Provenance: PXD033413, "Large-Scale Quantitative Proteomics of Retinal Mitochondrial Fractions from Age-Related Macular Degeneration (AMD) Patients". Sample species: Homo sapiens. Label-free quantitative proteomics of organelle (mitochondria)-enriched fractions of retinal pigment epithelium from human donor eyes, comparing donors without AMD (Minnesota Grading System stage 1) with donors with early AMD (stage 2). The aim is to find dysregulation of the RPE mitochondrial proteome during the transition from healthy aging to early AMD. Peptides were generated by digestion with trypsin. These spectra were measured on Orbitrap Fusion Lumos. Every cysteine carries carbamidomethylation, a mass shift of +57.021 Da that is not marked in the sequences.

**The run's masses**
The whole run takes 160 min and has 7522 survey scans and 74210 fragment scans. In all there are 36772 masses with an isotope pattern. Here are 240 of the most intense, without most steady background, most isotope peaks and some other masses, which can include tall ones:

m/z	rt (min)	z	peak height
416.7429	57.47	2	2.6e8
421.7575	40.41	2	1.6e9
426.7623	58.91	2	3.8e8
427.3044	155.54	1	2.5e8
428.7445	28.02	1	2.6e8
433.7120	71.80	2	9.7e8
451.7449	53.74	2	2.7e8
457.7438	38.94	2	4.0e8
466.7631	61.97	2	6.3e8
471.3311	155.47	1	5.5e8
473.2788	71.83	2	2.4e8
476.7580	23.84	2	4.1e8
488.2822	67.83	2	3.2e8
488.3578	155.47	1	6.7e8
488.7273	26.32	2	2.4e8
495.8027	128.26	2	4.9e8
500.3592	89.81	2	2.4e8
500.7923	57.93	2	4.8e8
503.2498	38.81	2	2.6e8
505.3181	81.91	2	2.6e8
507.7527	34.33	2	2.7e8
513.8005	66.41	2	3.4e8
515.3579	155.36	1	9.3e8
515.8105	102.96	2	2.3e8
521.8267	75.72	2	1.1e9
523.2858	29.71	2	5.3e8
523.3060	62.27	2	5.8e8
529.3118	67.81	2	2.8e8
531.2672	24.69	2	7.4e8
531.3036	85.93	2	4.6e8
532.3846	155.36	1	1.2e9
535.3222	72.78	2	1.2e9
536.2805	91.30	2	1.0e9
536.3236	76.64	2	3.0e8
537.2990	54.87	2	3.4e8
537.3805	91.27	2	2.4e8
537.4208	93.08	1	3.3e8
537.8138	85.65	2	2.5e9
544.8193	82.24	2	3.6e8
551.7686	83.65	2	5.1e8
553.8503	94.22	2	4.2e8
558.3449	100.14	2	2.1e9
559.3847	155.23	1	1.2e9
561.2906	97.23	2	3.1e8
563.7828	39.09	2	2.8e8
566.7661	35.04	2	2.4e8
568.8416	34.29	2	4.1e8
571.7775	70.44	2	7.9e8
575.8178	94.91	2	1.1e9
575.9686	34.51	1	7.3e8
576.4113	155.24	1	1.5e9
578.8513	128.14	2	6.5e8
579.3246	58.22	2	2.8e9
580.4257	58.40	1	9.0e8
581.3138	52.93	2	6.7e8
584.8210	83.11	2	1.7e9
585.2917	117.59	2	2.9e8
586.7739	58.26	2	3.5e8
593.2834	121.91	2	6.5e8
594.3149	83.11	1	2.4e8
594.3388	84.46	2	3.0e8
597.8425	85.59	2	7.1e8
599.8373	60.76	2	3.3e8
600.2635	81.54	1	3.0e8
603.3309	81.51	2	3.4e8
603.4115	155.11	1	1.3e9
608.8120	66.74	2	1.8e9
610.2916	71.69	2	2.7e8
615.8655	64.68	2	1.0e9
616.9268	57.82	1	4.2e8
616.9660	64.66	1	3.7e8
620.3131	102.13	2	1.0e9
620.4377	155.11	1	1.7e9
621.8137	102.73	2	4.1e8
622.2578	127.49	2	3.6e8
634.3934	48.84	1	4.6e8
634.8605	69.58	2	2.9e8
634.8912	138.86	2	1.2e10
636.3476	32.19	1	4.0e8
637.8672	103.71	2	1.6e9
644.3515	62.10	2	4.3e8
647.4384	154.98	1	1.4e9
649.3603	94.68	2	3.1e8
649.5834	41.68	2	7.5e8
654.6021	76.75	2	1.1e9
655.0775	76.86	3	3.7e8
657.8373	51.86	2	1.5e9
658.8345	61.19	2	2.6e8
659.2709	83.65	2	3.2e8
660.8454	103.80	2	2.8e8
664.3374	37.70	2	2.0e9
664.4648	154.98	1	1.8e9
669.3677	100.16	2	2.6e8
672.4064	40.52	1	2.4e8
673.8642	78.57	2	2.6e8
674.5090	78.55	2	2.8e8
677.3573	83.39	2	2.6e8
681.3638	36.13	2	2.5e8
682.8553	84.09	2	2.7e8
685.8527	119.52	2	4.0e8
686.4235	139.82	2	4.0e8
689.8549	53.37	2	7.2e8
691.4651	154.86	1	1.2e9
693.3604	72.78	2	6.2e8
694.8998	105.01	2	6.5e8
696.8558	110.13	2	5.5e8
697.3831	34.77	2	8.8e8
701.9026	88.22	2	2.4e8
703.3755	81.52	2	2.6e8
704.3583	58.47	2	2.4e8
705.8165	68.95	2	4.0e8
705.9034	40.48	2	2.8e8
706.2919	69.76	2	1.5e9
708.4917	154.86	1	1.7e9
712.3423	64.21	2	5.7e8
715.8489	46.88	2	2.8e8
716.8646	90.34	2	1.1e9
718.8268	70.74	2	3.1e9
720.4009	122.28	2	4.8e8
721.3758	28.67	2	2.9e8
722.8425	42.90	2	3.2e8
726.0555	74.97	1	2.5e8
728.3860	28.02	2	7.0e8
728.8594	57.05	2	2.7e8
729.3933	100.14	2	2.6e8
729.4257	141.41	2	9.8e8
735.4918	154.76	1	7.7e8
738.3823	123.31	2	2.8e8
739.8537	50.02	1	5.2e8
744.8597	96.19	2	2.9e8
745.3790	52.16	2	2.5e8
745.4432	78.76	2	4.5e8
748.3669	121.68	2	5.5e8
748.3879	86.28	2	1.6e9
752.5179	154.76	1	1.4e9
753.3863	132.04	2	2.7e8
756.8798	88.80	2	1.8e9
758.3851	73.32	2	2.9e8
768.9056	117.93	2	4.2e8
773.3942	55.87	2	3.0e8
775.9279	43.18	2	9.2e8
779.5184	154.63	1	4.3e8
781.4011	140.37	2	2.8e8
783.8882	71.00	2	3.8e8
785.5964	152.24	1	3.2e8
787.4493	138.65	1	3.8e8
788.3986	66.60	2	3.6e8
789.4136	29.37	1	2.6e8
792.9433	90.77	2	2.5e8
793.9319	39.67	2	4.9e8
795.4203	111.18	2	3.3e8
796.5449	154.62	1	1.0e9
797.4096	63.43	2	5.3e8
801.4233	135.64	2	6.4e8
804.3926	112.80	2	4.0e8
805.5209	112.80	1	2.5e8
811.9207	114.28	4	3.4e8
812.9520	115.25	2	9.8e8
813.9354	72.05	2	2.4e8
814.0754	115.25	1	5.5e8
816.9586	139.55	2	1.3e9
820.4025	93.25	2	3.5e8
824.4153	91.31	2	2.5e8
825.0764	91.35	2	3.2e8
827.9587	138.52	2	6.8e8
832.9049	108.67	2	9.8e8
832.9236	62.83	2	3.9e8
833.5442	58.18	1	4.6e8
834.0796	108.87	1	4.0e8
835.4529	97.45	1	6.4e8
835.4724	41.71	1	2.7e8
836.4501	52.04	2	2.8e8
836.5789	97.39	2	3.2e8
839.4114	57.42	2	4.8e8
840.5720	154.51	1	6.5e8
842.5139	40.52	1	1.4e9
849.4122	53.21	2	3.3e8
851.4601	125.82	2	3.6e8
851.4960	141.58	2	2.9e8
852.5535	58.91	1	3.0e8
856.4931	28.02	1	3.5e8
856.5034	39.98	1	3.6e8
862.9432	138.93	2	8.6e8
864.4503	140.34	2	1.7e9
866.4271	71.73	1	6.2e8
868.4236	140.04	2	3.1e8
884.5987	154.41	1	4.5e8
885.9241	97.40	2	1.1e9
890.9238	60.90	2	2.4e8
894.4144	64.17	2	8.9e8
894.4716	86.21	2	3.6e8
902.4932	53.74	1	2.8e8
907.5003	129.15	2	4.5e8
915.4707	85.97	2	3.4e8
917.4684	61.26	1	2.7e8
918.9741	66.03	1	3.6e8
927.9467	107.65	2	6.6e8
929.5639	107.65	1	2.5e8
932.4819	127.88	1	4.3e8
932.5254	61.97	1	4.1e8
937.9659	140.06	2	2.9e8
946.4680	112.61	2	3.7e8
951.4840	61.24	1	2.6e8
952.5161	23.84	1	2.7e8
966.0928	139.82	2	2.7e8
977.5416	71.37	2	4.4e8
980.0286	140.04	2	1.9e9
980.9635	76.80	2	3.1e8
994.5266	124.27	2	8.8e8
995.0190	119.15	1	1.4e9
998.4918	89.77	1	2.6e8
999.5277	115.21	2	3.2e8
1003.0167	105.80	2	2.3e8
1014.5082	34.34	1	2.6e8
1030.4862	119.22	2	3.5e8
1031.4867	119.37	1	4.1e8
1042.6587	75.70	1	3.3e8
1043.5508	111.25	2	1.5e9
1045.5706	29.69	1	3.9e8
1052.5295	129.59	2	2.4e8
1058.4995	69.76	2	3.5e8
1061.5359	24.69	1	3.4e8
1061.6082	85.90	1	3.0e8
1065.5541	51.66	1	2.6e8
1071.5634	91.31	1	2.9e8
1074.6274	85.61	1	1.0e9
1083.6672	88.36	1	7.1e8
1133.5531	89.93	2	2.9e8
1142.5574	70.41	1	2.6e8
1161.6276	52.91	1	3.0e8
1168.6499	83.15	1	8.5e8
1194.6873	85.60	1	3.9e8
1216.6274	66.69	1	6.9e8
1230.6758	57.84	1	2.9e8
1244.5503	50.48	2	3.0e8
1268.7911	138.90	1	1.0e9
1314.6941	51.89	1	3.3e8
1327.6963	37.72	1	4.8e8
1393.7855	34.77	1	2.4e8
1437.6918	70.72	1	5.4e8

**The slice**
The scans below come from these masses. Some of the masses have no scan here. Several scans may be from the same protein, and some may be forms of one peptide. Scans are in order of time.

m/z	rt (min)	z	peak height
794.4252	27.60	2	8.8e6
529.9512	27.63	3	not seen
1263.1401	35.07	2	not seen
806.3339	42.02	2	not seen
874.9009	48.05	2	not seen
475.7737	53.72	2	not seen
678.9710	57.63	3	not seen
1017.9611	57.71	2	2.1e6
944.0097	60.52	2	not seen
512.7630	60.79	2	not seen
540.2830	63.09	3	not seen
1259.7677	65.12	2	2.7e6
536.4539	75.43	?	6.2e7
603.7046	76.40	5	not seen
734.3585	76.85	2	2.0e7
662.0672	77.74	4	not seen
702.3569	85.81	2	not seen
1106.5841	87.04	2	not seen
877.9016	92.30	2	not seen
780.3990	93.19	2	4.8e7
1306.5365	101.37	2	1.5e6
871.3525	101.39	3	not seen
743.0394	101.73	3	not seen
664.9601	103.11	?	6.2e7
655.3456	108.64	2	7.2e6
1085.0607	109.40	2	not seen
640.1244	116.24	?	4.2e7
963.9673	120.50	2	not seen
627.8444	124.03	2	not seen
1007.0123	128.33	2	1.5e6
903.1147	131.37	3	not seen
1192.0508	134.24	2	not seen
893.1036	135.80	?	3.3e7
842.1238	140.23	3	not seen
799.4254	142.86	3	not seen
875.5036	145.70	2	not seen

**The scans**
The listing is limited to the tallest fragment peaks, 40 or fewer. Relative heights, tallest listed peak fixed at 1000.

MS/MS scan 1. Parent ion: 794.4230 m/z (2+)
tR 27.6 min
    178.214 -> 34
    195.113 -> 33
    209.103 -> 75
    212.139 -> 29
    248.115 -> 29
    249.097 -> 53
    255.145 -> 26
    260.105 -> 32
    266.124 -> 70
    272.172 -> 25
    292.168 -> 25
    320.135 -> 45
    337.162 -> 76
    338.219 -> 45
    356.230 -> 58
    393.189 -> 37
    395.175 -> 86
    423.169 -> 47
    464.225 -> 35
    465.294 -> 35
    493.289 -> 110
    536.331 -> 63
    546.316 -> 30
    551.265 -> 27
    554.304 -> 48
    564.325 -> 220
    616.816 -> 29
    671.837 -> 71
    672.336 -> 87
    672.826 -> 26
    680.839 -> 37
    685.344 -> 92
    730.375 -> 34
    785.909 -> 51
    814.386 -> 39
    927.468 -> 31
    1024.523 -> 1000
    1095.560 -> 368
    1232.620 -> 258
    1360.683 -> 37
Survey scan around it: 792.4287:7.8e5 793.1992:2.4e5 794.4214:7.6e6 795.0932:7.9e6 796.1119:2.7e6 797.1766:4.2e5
Marked peaks: 272.17 y2, 554.30 y5, 685.34 y6, 814.39 y7, 927.47 y8, 1024.52 y9, 1095.56 y10, 1232.62 y11, 616.82 y11 2+, 1360.68 y12, 680.84 y12 2+, 730.38 y13 2+, 356.23 b3, 493.29 b4, 564.33 b5, 255.15 y2-NH3, 671.84 y12-H2O 2+, 672.34 y12-NH3 2+, 338.22 b3-H2O, 546.32 b5-H2O, 465.29 a4, 536.33 a5, 785.91 precursor-NH3 2+, 209.10 internal HA, 266.12 internal QH, 337.16 internal QHA
Candidate sequences:
1. KVQHAPLEMGPQPR (0.99)
Source protein: S-arrestin (SAG, P10523)

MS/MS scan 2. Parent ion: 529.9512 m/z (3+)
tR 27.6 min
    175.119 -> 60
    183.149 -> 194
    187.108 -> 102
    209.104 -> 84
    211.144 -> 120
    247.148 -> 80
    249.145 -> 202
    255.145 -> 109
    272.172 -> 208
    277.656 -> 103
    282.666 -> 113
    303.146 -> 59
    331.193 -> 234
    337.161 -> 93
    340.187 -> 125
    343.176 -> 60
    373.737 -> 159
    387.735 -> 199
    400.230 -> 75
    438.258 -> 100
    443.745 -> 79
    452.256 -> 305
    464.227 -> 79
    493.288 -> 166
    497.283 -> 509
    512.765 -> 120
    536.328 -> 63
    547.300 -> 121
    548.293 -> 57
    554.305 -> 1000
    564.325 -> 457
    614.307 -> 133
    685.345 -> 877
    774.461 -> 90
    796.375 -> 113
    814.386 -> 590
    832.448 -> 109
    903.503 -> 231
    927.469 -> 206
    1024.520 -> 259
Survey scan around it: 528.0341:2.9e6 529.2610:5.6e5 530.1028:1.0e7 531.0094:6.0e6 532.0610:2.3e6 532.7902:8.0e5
Same neutral mass as scan 1, at another charge and at about the same time. The peaks in common include scan 1's b4, b5, y2, y5, y6, y7, y8 and y9.
Marked peaks: 175.12 y1, 272.17 y2, 400.23 y3, 497.28 y4, 249.15 y4 2+, 554.31 y5, 277.66 y5 2+, 685.35 y6, 343.18 y6 2+, 814.39 y7, 927.47 y8, 1024.52 y9, 512.77 y9 2+, 493.29 b4, 247.15 b4 2+, 564.33 b5, 282.67 b5 2+, 331.19 b6 2+, 774.46 b7, 387.74 b7 2+, 903.50 b8, 452.26 b8 2+, 255.15 y2-NH3, 796.38 y7-H2O, 211.14 b2-NH3, 547.30 b5-NH3, 443.75 b8-NH3 2+, 536.33 a5, 209.10 internal HA, 337.16 internal QHA, 340.19 internal PLE
Candidate sequences:
1. KVQHAPLEMGPQPR (0.99)
Source protein: S-arrestin (SAG, P10523)

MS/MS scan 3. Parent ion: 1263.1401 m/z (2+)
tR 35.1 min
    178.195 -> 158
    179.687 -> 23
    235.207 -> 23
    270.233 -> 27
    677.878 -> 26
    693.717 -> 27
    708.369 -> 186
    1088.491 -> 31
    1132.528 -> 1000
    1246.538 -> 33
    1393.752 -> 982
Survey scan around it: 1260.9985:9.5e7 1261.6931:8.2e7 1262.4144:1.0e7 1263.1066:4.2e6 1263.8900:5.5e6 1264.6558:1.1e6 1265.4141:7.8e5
Marked peaks: no assignments
Candidate sequences: no confident match

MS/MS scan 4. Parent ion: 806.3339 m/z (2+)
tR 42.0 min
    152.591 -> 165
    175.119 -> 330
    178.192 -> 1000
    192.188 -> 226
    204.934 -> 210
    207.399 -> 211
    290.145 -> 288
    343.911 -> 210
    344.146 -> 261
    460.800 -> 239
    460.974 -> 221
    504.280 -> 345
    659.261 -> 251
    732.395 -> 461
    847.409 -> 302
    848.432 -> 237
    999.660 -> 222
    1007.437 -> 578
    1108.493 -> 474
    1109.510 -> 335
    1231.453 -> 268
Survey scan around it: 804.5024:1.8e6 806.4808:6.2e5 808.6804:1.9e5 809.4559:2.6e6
Marked peaks: 175.12 y1, 290.15 y2, 504.28 y4, 732.40 y6, 847.41 y7, 1007.44 y8, 1108.49 y9, 344.15 b3
Candidate sequences:
1. LDDCTCDVETIDR (0.99)
Source protein: ERO1-like protein alpha (ERO1A, Q96HE7)

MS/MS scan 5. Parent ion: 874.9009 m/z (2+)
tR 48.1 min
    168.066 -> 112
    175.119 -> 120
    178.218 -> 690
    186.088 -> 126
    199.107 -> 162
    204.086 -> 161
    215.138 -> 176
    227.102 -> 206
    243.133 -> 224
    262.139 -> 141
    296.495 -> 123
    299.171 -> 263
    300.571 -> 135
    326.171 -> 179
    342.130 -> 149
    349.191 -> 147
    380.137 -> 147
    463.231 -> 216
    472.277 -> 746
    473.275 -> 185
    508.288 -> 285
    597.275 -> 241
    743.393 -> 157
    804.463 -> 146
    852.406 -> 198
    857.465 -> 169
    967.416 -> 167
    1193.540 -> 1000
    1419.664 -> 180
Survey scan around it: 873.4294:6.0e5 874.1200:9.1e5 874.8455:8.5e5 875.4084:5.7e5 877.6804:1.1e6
Marked peaks: 175.12 y1, 508.29 y4, 1193.54 y10, 597.28 y10 2+, 243.13 b2, 215.14 a2, 342.13 internal PED
Candidate sequences:
1. IESPEPEDTQDGLYR (0.90)
Source protein: Membrane-associated phosphatidylinositol transfer protein 2 (PITPNM2, Q9BZ72)

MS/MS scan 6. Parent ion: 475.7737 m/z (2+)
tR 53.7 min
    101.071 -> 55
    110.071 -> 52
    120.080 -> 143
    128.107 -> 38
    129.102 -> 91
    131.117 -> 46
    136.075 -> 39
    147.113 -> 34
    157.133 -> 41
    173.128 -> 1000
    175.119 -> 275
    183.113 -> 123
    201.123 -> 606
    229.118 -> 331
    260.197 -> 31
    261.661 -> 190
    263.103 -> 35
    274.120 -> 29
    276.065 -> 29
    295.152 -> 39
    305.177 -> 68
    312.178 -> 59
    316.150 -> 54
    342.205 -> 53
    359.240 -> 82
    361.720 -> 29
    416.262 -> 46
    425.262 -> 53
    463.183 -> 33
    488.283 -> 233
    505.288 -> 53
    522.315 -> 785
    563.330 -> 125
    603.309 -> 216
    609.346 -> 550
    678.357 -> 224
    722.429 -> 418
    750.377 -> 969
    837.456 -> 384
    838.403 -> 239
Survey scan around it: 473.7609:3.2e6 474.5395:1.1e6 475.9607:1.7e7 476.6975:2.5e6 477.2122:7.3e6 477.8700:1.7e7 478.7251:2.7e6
Marked peaks: 175.12 y1, 312.18 y2, 425.26 y3, 522.32 y4, 261.66 y4 2+, 609.35 y5, 305.18 y5 2+, 722.43 y6, 361.72 y6 2+, 837.46 y7, 229.12 b2, 342.21 b3, 295.15 y2-NH3, 505.29 y4-NH3, 201.12 a2, 316.15 internal DLS, 110.07 imm(H)
Candidate sequences:
1. LDLSPLHR (0.99)
Source protein: Receptor for retinol uptake STRA6 (STRA6, Q9BX79)

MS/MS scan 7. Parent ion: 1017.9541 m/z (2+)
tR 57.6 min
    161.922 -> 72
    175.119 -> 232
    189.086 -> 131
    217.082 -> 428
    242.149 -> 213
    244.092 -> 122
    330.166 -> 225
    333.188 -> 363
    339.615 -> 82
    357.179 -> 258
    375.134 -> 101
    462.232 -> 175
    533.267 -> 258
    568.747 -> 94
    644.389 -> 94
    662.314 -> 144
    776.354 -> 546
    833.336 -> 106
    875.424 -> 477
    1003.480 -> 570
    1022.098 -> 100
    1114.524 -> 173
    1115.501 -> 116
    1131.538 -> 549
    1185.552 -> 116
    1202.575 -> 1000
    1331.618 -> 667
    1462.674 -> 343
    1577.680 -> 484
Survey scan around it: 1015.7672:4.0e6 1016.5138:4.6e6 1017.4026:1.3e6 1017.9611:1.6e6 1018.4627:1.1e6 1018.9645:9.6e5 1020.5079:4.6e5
Marked peaks: 175.12 y1, 333.19 y3, 462.23 y4, 533.27 y5, 662.31 y6, 776.35 y7, 875.42 y8, 1003.48 y9, 1131.54 y10, 1202.58 y11, 1331.62 y12, 1577.68 y14, 217.08 b2, 330.17 b3, 833.34 b7, 1185.55 y11-NH3, 189.09 a2, 242.15 internal LQ, 244.09 internal QD, 357.18 internal LQD, 375.13 internal QDM
Candidate sequences:
1. SELQDMEAQQVNEAESAR (0.99)
Source protein: Golgin subfamily A member 5 (GOLGA5, Q8TBA6)

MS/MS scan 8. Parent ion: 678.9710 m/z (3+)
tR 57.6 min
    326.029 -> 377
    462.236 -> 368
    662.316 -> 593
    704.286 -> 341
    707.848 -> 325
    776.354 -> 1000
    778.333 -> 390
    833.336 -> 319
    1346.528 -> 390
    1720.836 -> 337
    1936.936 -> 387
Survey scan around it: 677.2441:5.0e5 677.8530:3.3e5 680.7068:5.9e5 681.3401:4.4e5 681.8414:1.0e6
The same neutral mass as scan 7, in a different charge state and at about the same time. The peaks in common include scan 7's b7, y4, y6 and y7.
Marked peaks: 462.24 y4, 662.32 y6, 776.35 y7, 704.29 b6, 833.34 b7
Candidate sequences:
1. SELQDMEAQQVNEAESAR (0.90)
Source protein: Golgin subfamily A member 5 (GOLGA5, Q8TBA6)

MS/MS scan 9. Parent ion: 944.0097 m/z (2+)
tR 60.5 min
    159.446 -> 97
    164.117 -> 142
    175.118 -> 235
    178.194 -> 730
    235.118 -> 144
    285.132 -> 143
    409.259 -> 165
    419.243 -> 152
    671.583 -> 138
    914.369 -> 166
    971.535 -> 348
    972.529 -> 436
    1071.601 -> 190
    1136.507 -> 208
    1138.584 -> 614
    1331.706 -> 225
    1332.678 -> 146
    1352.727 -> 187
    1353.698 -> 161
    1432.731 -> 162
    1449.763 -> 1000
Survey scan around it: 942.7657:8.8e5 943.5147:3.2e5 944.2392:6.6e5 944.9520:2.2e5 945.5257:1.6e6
Marked peaks: no assignments
Candidate sequences: no peptide assigned

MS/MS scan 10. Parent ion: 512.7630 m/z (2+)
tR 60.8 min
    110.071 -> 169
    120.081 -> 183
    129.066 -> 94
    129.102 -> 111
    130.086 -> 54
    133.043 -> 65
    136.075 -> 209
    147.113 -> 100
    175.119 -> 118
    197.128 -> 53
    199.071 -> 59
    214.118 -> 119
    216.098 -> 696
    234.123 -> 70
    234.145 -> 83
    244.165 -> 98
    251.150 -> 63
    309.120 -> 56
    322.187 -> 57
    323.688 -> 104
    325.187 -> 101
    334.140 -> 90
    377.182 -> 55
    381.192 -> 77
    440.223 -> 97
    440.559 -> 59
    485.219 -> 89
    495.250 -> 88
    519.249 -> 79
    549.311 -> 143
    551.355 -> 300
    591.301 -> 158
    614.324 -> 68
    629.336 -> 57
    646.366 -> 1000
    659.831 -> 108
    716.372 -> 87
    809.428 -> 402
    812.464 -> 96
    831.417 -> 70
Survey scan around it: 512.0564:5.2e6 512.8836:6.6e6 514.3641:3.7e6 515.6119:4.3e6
Marked peaks: 175.12 y1, 322.19 y2, 549.31 y4, 646.37 y5, 323.69 y5 2+, 809.43 y6, 216.10 b2, 629.34 y5-NH3, 199.07 b2-NH3, 325.19 internal PNI, 120.08 imm(F), 136.08 imm(Y)
Candidate sequences:
1. TNYPNIFR (0.99)
Source protein: Cyclic nucleotide-gated channel alpha-1 (CNGA1, P29973) (or a close relative)

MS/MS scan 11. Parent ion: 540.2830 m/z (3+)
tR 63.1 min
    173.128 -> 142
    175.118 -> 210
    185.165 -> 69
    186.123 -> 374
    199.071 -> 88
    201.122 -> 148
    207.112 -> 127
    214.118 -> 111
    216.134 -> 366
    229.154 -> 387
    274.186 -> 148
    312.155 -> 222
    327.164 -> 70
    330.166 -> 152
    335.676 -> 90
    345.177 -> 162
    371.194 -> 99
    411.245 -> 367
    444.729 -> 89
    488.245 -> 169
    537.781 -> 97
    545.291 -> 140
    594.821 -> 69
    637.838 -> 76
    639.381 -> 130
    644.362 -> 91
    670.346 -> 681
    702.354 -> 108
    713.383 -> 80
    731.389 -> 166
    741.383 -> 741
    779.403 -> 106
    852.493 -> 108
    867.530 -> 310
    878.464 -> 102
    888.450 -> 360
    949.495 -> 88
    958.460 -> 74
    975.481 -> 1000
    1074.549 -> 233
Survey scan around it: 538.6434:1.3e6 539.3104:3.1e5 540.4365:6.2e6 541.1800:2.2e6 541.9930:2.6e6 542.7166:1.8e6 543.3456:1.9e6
Marked peaks: 175.12 y1, 274.19 y2, 411.25 y3, 670.35 y5, 335.68 y5 2+, 741.38 y6, 371.19 y6 2+, 888.45 y7, 444.73 y7 2+, 975.48 y8, 488.25 y8 2+, 1074.55 y9, 537.78 y9 2+, 637.84 y11 2+, 702.35 y12 2+, 216.13 b2, 345.18 b3, 545.29 b5, 644.36 b6, 731.39 b7, 878.46 b8, 949.50 b9, 958.46 y8-NH3, 327.16 b3-H2O, 713.38 b7-H2O, 173.13 internal SL-CO, 201.12 internal SL, 312.16 internal ESL-H2O, 330.17 internal ESL
Candidate sequences:
1. SKESLVSFAMQHVR (0.99)
Source protein: DnaJ homolog subfamily C member 10 (DNAJC10, Q8IXB1)

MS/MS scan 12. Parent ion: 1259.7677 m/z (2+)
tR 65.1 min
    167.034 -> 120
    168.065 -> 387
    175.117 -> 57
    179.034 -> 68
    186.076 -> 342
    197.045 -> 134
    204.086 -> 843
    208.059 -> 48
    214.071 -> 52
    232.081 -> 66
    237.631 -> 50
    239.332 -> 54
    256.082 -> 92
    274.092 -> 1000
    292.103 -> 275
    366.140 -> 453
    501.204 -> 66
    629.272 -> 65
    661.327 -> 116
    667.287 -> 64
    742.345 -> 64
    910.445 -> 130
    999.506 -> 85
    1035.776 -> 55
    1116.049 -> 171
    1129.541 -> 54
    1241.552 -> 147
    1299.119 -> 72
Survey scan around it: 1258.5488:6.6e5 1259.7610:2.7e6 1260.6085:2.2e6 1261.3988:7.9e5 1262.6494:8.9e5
Marked peaks: no assignments
Candidate sequences: not identified

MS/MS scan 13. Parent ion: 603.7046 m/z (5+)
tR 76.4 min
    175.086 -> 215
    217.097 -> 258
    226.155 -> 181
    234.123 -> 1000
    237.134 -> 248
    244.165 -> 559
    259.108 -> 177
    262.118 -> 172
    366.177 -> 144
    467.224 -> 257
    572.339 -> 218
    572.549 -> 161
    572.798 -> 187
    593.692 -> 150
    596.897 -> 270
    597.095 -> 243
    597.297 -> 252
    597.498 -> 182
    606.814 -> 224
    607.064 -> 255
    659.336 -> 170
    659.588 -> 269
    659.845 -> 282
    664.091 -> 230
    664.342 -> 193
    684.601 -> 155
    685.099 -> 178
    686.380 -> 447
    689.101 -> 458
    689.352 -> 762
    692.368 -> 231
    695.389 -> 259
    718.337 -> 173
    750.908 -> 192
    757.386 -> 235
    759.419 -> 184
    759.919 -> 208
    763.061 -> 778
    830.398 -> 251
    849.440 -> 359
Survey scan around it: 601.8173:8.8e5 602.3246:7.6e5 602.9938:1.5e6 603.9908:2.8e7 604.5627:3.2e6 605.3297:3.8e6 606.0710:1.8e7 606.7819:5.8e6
Marked peaks: 244.17 y2, 572.34 y5, 686.38 y6, 849.44 y7, 695.39 y12 2+, 759.42 y13 2+, 692.37 y18 3+, 763.06 y20 3+, 262.12 b2, 226.16 y2-H2O, 750.91 y13-NH3 2+, 234.12 a2, 366.18 internal EVH, 467.22 internal TEVH, 759.92 y13 2+ 13C
Candidate sequences:
1. NFTEVHPDYGSHIQALLDKYNAEKPK (0.90)
Source protein: Catalase (CAT, P04040)

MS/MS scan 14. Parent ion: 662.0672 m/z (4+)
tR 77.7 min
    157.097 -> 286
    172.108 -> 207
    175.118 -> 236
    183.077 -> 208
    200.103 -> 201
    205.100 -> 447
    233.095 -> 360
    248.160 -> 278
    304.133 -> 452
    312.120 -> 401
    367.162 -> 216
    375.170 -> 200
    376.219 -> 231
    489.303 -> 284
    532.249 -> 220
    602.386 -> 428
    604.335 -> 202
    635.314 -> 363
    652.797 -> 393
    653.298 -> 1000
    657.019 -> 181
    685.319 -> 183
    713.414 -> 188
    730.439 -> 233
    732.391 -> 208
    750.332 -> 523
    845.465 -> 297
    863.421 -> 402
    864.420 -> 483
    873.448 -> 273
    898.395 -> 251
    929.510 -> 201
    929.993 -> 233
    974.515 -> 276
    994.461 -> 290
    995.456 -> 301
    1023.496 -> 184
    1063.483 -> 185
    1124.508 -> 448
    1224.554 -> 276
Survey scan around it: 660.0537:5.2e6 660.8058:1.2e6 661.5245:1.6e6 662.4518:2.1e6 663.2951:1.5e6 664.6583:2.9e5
Marked peaks: 248.16 y2, 376.22 y3, 489.30 y4, 602.39 y5, 730.44 y6, 1023.50 y18 2+, 233.10 b2, 304.13 b3, 375.17 b4, 713.41 y6-NH3, 898.40 b9-NH3, 205.10 a2
Candidate sequences:
1. TMAAPQDSLRPGEEDEGMQLLQTK (0.90)
Source protein: Receptor for retinol uptake STRA6 (STRA6, Q9BX79)

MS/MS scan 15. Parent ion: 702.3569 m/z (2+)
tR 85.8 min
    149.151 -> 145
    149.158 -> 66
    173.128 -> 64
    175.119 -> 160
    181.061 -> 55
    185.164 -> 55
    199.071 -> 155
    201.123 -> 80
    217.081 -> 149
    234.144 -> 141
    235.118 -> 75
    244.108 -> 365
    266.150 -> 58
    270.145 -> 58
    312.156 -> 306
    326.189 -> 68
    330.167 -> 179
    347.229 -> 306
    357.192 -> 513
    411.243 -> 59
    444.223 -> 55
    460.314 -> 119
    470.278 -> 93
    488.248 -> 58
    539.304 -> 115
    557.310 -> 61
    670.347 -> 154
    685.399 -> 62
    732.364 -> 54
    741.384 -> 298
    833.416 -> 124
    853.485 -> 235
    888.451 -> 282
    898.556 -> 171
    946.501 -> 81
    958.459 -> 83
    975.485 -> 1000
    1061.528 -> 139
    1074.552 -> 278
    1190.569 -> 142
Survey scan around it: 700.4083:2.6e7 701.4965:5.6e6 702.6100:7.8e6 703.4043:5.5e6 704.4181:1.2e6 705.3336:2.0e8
Compared with scan 11, this peptide measures about 215.13 Da lighter. The peaks in common include scan 11's y1, y3, y5, y6, y7, y8, y8 2+ and y9. Moved by the same mass: that scan's b5 to 330.17 (b3 here).
Marked peaks: 175.12 y1, 411.24 y3, 539.30 y4, 670.35 y5, 741.38 y6, 888.45 y7, 975.49 y8, 488.25 y8 2+, 1074.55 y9, 217.08 b2, 330.17 b3, 958.46 y8-NH3, 199.07 b2-H2O, 312.16 b3-H2O, 173.13 internal SL-CO, 201.12 internal SL
Candidate sequences:
1. ESLVSFAMQHVR (0.99)
Source protein: DnaJ homolog subfamily C member 10 (DNAJC10, Q8IXB1)

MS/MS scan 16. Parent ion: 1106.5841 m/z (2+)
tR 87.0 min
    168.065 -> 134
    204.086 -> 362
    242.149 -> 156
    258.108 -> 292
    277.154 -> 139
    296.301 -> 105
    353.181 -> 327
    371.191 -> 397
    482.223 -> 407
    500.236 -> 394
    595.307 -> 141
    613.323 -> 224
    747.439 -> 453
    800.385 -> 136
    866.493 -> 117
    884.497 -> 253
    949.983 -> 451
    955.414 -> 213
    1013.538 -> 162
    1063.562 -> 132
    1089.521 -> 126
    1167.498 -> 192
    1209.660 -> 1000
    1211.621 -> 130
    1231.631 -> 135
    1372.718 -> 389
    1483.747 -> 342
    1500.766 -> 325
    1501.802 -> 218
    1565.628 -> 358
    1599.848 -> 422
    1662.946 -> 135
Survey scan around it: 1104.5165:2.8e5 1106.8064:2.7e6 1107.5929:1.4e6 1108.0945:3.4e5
Marked peaks: 747.44 y6, 884.50 y7, 1013.54 y8, 1209.66 y10, 1372.72 y11, 1599.85 y13, 371.19 b3, 500.24 b4, 613.32 b5, 866.49 y7-H2O, 1483.75 y12-NH3, 353.18 b3-H2O, 482.22 b4-H2O, 595.31 b5-H2O, 242.15 internal LQ, 258.11 internal QE
Candidate sequences:
1. ELQELVQYPVEHPDKFLK (0.99)
Source protein: Transitional endoplasmic reticulum ATPase (VCP, P55072)

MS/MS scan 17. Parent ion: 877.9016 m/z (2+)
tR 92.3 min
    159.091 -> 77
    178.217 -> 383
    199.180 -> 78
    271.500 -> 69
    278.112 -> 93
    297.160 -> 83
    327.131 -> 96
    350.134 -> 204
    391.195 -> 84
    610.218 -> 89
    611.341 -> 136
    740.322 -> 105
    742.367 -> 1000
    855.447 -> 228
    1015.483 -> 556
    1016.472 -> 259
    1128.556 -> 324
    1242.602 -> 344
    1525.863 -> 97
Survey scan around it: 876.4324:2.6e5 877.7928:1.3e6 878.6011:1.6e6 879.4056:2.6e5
Marked peaks: 742.37 y6, 855.45 y7, 1015.48 y8, 1128.56 y9, 1242.60 y10, 350.13 b3, 740.32 b6, 610.22 b5-NH3, 278.11 internal YN, 327.13 internal YY, 391.20 internal YNL
Candidate sequences:
1. DAYYNLCLPQRPNM (0.90)
Source protein: Ufm1-specific protease 2 (UFSP2, Q9NUQ7)

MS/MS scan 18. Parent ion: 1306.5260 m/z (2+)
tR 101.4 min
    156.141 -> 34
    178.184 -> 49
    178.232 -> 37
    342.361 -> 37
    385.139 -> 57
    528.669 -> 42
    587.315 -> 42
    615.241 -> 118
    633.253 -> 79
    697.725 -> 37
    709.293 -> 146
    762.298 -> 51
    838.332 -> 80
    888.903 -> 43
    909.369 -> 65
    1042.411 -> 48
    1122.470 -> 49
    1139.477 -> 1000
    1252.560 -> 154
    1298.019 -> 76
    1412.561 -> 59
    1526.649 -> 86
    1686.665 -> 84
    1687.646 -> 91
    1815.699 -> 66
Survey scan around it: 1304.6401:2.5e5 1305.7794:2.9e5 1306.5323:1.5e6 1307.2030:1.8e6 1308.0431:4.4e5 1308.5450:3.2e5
Marked peaks: 709.29 y6, 838.33 y7, 1042.41 y9, 1139.48 y10, 1252.56 y11, 1526.65 y13, 1686.67 y14, 1815.70 y15, 385.14 b4-NH3, 633.25 b6-NH3, 909.37 b8-NH3, 1298.02 precursor-NH3 2+
Candidate sequences:
1. QTGDFTFECNCLPGFEGSTCER (0.90)
Source protein: Neurogenic locus notch homolog protein 2 (NOTCH2, Q04721)

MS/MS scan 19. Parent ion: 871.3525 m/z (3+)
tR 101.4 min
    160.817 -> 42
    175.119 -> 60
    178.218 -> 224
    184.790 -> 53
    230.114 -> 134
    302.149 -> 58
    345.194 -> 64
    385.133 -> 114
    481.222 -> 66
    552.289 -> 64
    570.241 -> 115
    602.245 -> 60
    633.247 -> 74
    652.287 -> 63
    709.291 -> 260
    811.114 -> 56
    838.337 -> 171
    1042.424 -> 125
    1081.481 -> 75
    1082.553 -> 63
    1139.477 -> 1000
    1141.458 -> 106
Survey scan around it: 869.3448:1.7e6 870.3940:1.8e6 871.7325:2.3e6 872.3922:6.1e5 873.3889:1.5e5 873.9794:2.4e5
Same neutral mass as scan 18, in a different charge state and at about the same time. The peaks in common include scan 18's y6, y7, y9 and y10.
Marked peaks: 175.12 y1, 709.29 y6, 838.34 y7, 1042.42 y9, 1139.48 y10, 570.24 y10 2+, 230.11 b2, 385.13 b4-NH3, 633.25 b6-NH3, 302.15 internal PGF
Candidate sequences:
1. QTGDFTFECNCLPGFEGSTCER (0.90)
Source protein: Neurogenic locus notch homolog protein 2 (NOTCH2, Q04721)

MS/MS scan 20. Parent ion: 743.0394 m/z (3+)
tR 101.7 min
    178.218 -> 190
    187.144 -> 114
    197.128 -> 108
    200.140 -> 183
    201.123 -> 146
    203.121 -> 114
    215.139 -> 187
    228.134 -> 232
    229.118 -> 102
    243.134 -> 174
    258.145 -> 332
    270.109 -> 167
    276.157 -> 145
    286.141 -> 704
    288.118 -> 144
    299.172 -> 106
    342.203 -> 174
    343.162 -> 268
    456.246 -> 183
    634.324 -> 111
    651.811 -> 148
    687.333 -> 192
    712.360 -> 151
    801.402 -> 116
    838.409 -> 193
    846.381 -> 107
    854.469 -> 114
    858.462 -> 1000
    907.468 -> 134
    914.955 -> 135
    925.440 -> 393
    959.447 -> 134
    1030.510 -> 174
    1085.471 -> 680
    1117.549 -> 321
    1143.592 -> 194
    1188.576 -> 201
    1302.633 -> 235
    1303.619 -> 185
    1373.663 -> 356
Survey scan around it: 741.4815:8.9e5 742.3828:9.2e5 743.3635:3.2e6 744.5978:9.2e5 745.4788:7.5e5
Marked peaks: 276.16 y2, 858.46 y7, 1117.55 y10, 1188.58 y11, 1302.63 y12, 651.81 y12 2+, 1373.66 y13, 687.33 y13 2+, 914.96 y17 2+, 286.14 b3, 854.47 b8, 258.15 a3, 200.14 internal LN-CO, 201.12 internal LD-CO, 215.14 internal LE-CO, 228.13 internal LN, 229.12 internal LD, 243.13 internal LE, 299.17 internal NIA, 342.20 internal LLD, 343.16 internal DLN, 456.25 internal LDLN, 712.36 internal PKDLEE
Candidate sequences:
1. DGLLDLNIANAGSDPKDLEEK (0.90)
Source protein: Cyclic nucleotide-gated channel alpha-1 (CNGA1, P29973)
Probable co-eluting peptide: GETLCSGFCLWR, charge 2, m/z 743.33; its peaks: 288.12 b3, 838.41 y6, 925.44 y7, 1085.47 y8

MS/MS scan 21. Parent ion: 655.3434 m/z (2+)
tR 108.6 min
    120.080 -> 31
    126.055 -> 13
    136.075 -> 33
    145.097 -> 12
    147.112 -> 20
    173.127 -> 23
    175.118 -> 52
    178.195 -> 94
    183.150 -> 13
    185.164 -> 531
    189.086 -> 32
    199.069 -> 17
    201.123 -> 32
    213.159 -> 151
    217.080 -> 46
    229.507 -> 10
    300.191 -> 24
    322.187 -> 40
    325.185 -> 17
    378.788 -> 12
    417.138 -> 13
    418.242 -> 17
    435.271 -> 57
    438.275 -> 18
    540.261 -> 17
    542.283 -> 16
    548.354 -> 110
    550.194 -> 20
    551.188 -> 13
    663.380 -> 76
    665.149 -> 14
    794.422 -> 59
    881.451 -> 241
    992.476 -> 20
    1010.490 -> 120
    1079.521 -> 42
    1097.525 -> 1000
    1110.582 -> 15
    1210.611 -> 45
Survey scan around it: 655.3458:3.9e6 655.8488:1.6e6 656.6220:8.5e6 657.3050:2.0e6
Marked peaks: 175.12 y1, 322.19 y2, 435.27 y3, 548.35 y4, 663.38 y5, 794.42 y6, 881.45 y7, 1010.49 y8, 1097.53 y9, 1210.61 y10, 213.16 b2, 300.19 b3, 418.24 y3-NH3, 992.48 y8-H2O, 1079.52 y9-H2O, 540.26 y9-H2O 2+, 185.16 a2, 173.13 internal IS-CO, 189.09 internal SE-CO, 199.07 internal SE-H2O, 201.12 internal IS, 217.08 internal SE, 120.08 imm(F)
Candidate sequences:
1. VISESMDILFR (0.99)
Source protein: Ufm1-specific protease 2 (UFSP2, Q9NUQ7)

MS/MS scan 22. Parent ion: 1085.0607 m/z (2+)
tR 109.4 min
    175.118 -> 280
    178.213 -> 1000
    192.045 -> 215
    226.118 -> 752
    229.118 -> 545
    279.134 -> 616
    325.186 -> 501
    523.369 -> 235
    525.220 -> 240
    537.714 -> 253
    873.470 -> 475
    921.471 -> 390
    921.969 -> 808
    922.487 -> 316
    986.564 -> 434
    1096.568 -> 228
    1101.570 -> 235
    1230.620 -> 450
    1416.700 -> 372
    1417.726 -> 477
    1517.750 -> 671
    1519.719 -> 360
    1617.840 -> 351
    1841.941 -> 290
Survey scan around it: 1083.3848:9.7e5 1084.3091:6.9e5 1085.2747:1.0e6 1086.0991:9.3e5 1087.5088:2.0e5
Marked peaks: 175.12 y1, 873.47 y8, 986.56 y9, 1101.57 y10, 1230.62 y11, 1416.70 y12, 1517.75 y13, 1841.94 y16, 921.47 y16 2+, 229.12 b2, 325.19 internal VPQ, 921.97 y16 2+ 13C
Candidate sequences:
1. VEVPQVTWEDIGGLEDVKR (0.99)
Source protein: Transitional endoplasmic reticulum ATPase (VCP, P55072)

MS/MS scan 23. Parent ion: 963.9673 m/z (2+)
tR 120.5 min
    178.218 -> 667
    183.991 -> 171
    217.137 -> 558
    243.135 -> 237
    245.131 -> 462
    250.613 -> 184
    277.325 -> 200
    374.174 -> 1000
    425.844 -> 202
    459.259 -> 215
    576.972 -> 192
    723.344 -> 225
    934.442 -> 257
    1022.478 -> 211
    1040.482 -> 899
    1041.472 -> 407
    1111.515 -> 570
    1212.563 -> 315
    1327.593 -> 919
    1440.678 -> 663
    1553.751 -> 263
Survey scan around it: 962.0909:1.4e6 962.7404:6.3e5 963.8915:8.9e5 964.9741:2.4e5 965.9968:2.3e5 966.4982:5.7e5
Marked peaks: 1040.48 y9, 1111.52 y10, 1212.56 y11, 1327.59 y12, 1440.68 y13, 1553.75 y14, 245.13 b2, 374.17 b3, 1022.48 y9-H2O, 217.14 a2, 243.14 internal LE
Candidate sequences:
1. MLEILDTAGTEQFTAMR (0.90)
Source protein: Ras-related protein Rap-1A (RAP1A, P62834) (or a close relative)

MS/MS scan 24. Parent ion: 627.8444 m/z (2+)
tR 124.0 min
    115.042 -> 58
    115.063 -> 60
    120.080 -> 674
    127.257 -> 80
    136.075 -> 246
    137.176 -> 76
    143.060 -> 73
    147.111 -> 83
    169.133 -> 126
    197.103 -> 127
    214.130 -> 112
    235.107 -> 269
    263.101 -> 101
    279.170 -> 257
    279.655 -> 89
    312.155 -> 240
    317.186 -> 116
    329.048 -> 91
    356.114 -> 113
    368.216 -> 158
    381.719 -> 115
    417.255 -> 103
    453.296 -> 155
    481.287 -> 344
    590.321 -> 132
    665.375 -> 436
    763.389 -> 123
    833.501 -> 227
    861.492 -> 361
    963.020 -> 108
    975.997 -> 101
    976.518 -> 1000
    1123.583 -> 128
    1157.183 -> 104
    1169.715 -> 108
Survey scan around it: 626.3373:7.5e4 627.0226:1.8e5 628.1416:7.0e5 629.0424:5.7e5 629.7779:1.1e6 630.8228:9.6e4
Marked peaks: 279.17 y2, 590.32 y5, 214.13 b2, 481.29 b5, 665.38 b7, 381.72 b8 2+, 861.49 b9, 976.52 b10, 1123.58 b11, 197.10 b2-NH3, 453.30 a5, 833.50 a9, 235.11 internal DF-CO, 263.10 internal DF, 312.16 internal PVD, 120.08 imm(F)
Candidate sequences:
1. GRPGLPSPVDFL (0.99)
Source protein: Receptor for retinol uptake STRA6 (STRA6, Q9BX79)

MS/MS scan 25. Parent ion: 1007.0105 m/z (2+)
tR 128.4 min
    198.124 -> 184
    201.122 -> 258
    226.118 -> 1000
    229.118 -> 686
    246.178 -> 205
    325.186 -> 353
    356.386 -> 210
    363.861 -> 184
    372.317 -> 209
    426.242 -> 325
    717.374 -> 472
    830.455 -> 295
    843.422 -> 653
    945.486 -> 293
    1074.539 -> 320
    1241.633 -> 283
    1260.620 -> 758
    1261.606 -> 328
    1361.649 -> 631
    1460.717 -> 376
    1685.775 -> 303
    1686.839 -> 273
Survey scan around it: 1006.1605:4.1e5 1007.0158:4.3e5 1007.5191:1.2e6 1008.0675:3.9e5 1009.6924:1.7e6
Against scan 22, this peptide measures about 156.10 Da lighter. Recurring here: scan 22's b2. Shifted by that mass: scan 22's y8 to 717.37 (y7 here), y9 to 830.46 (y8 here), y10 to 945.49 (y9 here), y11 to 1074.54 (y10 here), y12 to 1260.62 (y11 here).
Marked peaks: 246.18 y2, 717.37 y7, 830.46 y8, 945.49 y9, 1074.54 y10, 1260.62 y11, 1361.65 y12, 1460.72 y13, 843.42 y15 2+, 229.12 b2, 201.12 a2, 198.12 internal PQ-CO, 226.12 internal PQ, 325.19 internal VPQ
Candidate sequences:
1. VEVPQVTWEDIGGLEDVK (0.99)
Source protein: Transitional endoplasmic reticulum ATPase (VCP, P55072)

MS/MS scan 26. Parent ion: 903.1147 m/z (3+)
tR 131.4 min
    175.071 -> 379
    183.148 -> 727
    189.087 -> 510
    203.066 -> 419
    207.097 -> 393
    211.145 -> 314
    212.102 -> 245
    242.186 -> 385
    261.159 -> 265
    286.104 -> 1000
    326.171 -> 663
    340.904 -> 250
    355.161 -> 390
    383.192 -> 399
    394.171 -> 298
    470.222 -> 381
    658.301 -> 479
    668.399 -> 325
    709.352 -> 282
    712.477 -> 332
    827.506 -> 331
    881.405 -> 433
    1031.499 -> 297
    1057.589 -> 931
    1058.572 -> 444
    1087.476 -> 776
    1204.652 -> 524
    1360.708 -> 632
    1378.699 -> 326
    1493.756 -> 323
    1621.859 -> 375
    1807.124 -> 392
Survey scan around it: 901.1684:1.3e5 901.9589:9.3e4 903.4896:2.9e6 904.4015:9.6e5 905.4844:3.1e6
Marked peaks: 207.10 y2, 1087.48 y12, 261.16 b2, 712.48 b6, 827.51 b7, 1057.59 b9, 1204.65 b10, 1378.70 b12, 189.09 y2-H2O, 658.30 y7-H2O, 1360.71 b12-H2O, 212.10 internal GPG, 326.17 internal PID, 355.16 internal PGAE, 383.19 internal GPID
Candidate sequences:
1. FLKPLIDTEFSSIEGPGAESGPIDST (0.90)
Source protein: Cyclic nucleotide-gated channel alpha-1 (CNGA1, P29973)

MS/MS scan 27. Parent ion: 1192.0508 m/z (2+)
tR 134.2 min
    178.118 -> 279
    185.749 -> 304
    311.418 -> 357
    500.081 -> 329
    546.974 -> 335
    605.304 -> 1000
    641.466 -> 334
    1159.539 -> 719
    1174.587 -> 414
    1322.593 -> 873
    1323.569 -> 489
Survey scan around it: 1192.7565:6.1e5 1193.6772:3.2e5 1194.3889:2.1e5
Marked peaks: 605.30 y5, 1159.54 y10, 1322.59 y11
Candidate sequences:
1. AIGFGNDTWVYPDINDPEFGR (0.60)
Source protein: Cyclic nucleotide-gated channel alpha-1 (CNGA1, P29973), if the peptide is right

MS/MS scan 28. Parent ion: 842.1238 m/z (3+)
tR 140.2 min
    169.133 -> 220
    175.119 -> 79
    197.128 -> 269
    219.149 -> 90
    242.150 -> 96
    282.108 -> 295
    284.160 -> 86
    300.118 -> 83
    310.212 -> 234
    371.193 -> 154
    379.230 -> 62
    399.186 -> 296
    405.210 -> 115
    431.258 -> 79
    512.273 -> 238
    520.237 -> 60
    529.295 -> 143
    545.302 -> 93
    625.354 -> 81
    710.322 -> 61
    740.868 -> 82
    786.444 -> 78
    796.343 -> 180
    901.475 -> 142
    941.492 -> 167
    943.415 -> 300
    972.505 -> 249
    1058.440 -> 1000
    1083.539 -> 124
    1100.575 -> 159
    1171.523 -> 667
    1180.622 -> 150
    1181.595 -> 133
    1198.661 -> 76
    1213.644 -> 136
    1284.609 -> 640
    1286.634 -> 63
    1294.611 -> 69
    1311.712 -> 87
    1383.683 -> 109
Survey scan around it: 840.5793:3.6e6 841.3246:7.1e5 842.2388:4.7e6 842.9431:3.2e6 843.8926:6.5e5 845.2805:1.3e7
Marked peaks: 431.26 y4, 545.30 y5, 786.44 y7, 901.48 y8, 972.51 y9, 1100.58 y10, 1213.64 y11, 529.30 b5, 941.49 b9, 1311.71 b13, 1083.54 y10-NH3, 399.19 b4-NH3, 512.27 b5-NH3, 1180.62 b12-H2O, 1181.60 b12-NH3, 284.16 internal PVS, 310.21 internal LPV
Candidate sequences:
1. KASELPVSEVASILQADLQNGLNK (0.90)
Source protein: Calcium-transporting ATPase type 2C member 1 (ATP2C1, P98194)

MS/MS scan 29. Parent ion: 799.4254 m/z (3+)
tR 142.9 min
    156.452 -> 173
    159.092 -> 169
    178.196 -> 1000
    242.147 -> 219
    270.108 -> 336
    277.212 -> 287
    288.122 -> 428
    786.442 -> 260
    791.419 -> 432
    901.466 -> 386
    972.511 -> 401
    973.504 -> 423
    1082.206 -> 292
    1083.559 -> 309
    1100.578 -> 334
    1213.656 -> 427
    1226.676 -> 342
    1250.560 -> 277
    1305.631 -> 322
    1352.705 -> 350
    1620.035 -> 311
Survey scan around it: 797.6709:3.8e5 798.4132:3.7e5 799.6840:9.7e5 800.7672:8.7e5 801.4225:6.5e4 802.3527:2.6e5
Against scan 28, the neutral mass is about 128.10 Da lighter. The peaks in common include scan 28's y7, y8, y9, y10 and y11.
Marked peaks: 786.44 y7, 901.47 y8, 972.51 y9, 1100.58 y10, 1213.66 y11, 288.12 b3, 1083.56 y10-NH3, 270.11 b3-H2O
Candidate sequences:
1. ASELPVSEVASILQADLQNGLNK (0.90)
Source protein: Calcium-transporting ATPase type 2C member 1 (ATP2C1, P98194)

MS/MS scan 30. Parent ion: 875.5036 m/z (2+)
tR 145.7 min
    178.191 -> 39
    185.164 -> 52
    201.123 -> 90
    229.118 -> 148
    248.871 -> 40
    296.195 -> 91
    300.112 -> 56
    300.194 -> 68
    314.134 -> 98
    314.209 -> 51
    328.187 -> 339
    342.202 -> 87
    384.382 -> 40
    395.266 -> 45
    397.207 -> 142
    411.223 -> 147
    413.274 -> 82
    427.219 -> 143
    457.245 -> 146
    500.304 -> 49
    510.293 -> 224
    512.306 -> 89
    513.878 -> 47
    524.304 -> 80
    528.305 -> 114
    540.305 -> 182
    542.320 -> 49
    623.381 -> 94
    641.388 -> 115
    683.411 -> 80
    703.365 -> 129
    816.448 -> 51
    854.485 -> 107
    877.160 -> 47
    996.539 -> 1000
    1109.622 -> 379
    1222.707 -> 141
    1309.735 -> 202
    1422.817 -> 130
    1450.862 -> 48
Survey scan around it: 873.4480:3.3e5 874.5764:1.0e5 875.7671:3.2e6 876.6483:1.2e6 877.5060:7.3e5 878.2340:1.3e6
Marked peaks: 457.25 y3, 683.41 y5, 996.54 y8, 1109.62 y9, 1222.71 y10, 1309.74 y11, 1422.82 y12, 229.12 b2, 328.19 b3, 528.31 b5, 641.39 b6, 510.29 b5-H2O, 623.38 b6-H2O, 201.12 a2, 300.19 a3, 500.30 a5, 296.20 internal LSL-H2O, 314.13 internal PTD, 314.21 internal LSL, 342.20 internal DLL, 413.27 internal VLSL, 427.22 internal IPTD, 540.31 internal PTDLL, 703.37 internal PTDLLY
Candidate sequences:
1. LDVLSLIPTDLLYFK (0.99)
Source protein: Cyclic nucleotide-gated channel alpha-1 (CNGA1, P29973)

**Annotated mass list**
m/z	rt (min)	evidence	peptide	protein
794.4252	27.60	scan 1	KVQHAPLEMGPQPR	SAG
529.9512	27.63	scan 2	KVQHAPLEMGPQPR	SAG
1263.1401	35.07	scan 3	unassigned	-
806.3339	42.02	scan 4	LDDCTCDVETIDR	ERO1A
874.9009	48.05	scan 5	IESPEPEDTQDGLYR	PITPNM2
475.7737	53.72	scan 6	LDLSPLHR	STRA6
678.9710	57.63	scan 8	SELQDMEAQQVNEAESAR	GOLGA5
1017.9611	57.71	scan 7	SELQDMEAQQVNEAESAR	GOLGA5
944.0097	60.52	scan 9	unassigned	-
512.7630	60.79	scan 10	TNYPNIFR	CNGA1 (or a close relative)
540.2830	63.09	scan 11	SKESLVSFAMQHVR	DNAJC10
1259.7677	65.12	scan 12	unassigned	-
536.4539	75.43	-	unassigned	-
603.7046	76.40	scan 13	NFTEVHPDYGSHIQALLDKYNAEKPK	CAT
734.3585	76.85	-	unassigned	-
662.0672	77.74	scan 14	TMAAPQDSLRPGEEDEGMQLLQTK	STRA6
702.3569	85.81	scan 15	ESLVSFAMQHVR	DNAJC10
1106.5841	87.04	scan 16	ELQELVQYPVEHPDKFLK	VCP
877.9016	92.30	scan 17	DAYYNLCLPQRPNM	UFSP2
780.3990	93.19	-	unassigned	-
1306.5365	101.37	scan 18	QTGDFTFECNCLPGFEGSTCER	NOTCH2
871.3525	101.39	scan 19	QTGDFTFECNCLPGFEGSTCER	NOTCH2
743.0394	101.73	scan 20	DGLLDLNIANAGSDPKDLEEK	CNGA1
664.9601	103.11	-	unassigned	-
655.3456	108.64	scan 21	VISESMDILFR	UFSP2
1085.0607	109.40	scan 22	VEVPQVTWEDIGGLEDVKR	VCP
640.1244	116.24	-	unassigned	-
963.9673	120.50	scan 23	MLEILDTAGTEQFTAMR	RAP1A (or a close relative)
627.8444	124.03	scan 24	GRPGLPSPVDFL	STRA6
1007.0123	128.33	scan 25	VEVPQVTWEDIGGLEDVK	VCP
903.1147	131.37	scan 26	FLKPLIDTEFSSIEGPGAESGPIDST	CNGA1
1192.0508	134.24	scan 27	AIGFGNDTWVYPDINDPEFGR (uncertain)	CNGA1, if the peptide is right
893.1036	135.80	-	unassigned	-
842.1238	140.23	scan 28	KASELPVSEVASILQADLQNGLNK	ATP2C1
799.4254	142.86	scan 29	ASELPVSEVASILQADLQNGLNK	ATP2C1
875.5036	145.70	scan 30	LDVLSLIPTDLLYFK	CNGA1

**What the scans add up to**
- Scans 6, 14 and 24: 3 peptides of Receptor for retinol uptake STRA6 (STRA6, Q9BX79). These scans cover residues 83-94, 401-408 and 598-621 of its 667 residues.
- Scans 10, 20, 26 and 30: 4 peptides of Cyclic nucleotide-gated channel alpha-1 (CNGA1, P29973). These scans cover residues 244-258, 288-295, 602-622 and 661-686 of its 686 residues. 1 of the peptides could also come from a close relative. Scan 27 may belong here too.
- Scans 11 and 15: 2 peptides of DnaJ homolog subfamily C member 10 (DNAJC10, Q8IXB1). These scans cover residues 221-234 of its 793 residues.
- Scans 16, 22 and 25: 3 peptides of Transitional endoplasmic reticulum ATPase (VCP, P55072). These scans cover residues 469-505 of its 806 residues.
- Scans 17 and 21: 2 peptides of Ufm1-specific protease 2 (UFSP2, Q9NUQ7). These scans cover residues 2-12 and 455-468 of its 469 residues.
- Scans 28 and 29: 2 peptides of Calcium-transporting ATPase type 2C member 1 (ATP2C1, P98194). These scans cover residues 25-48 of its 919 residues.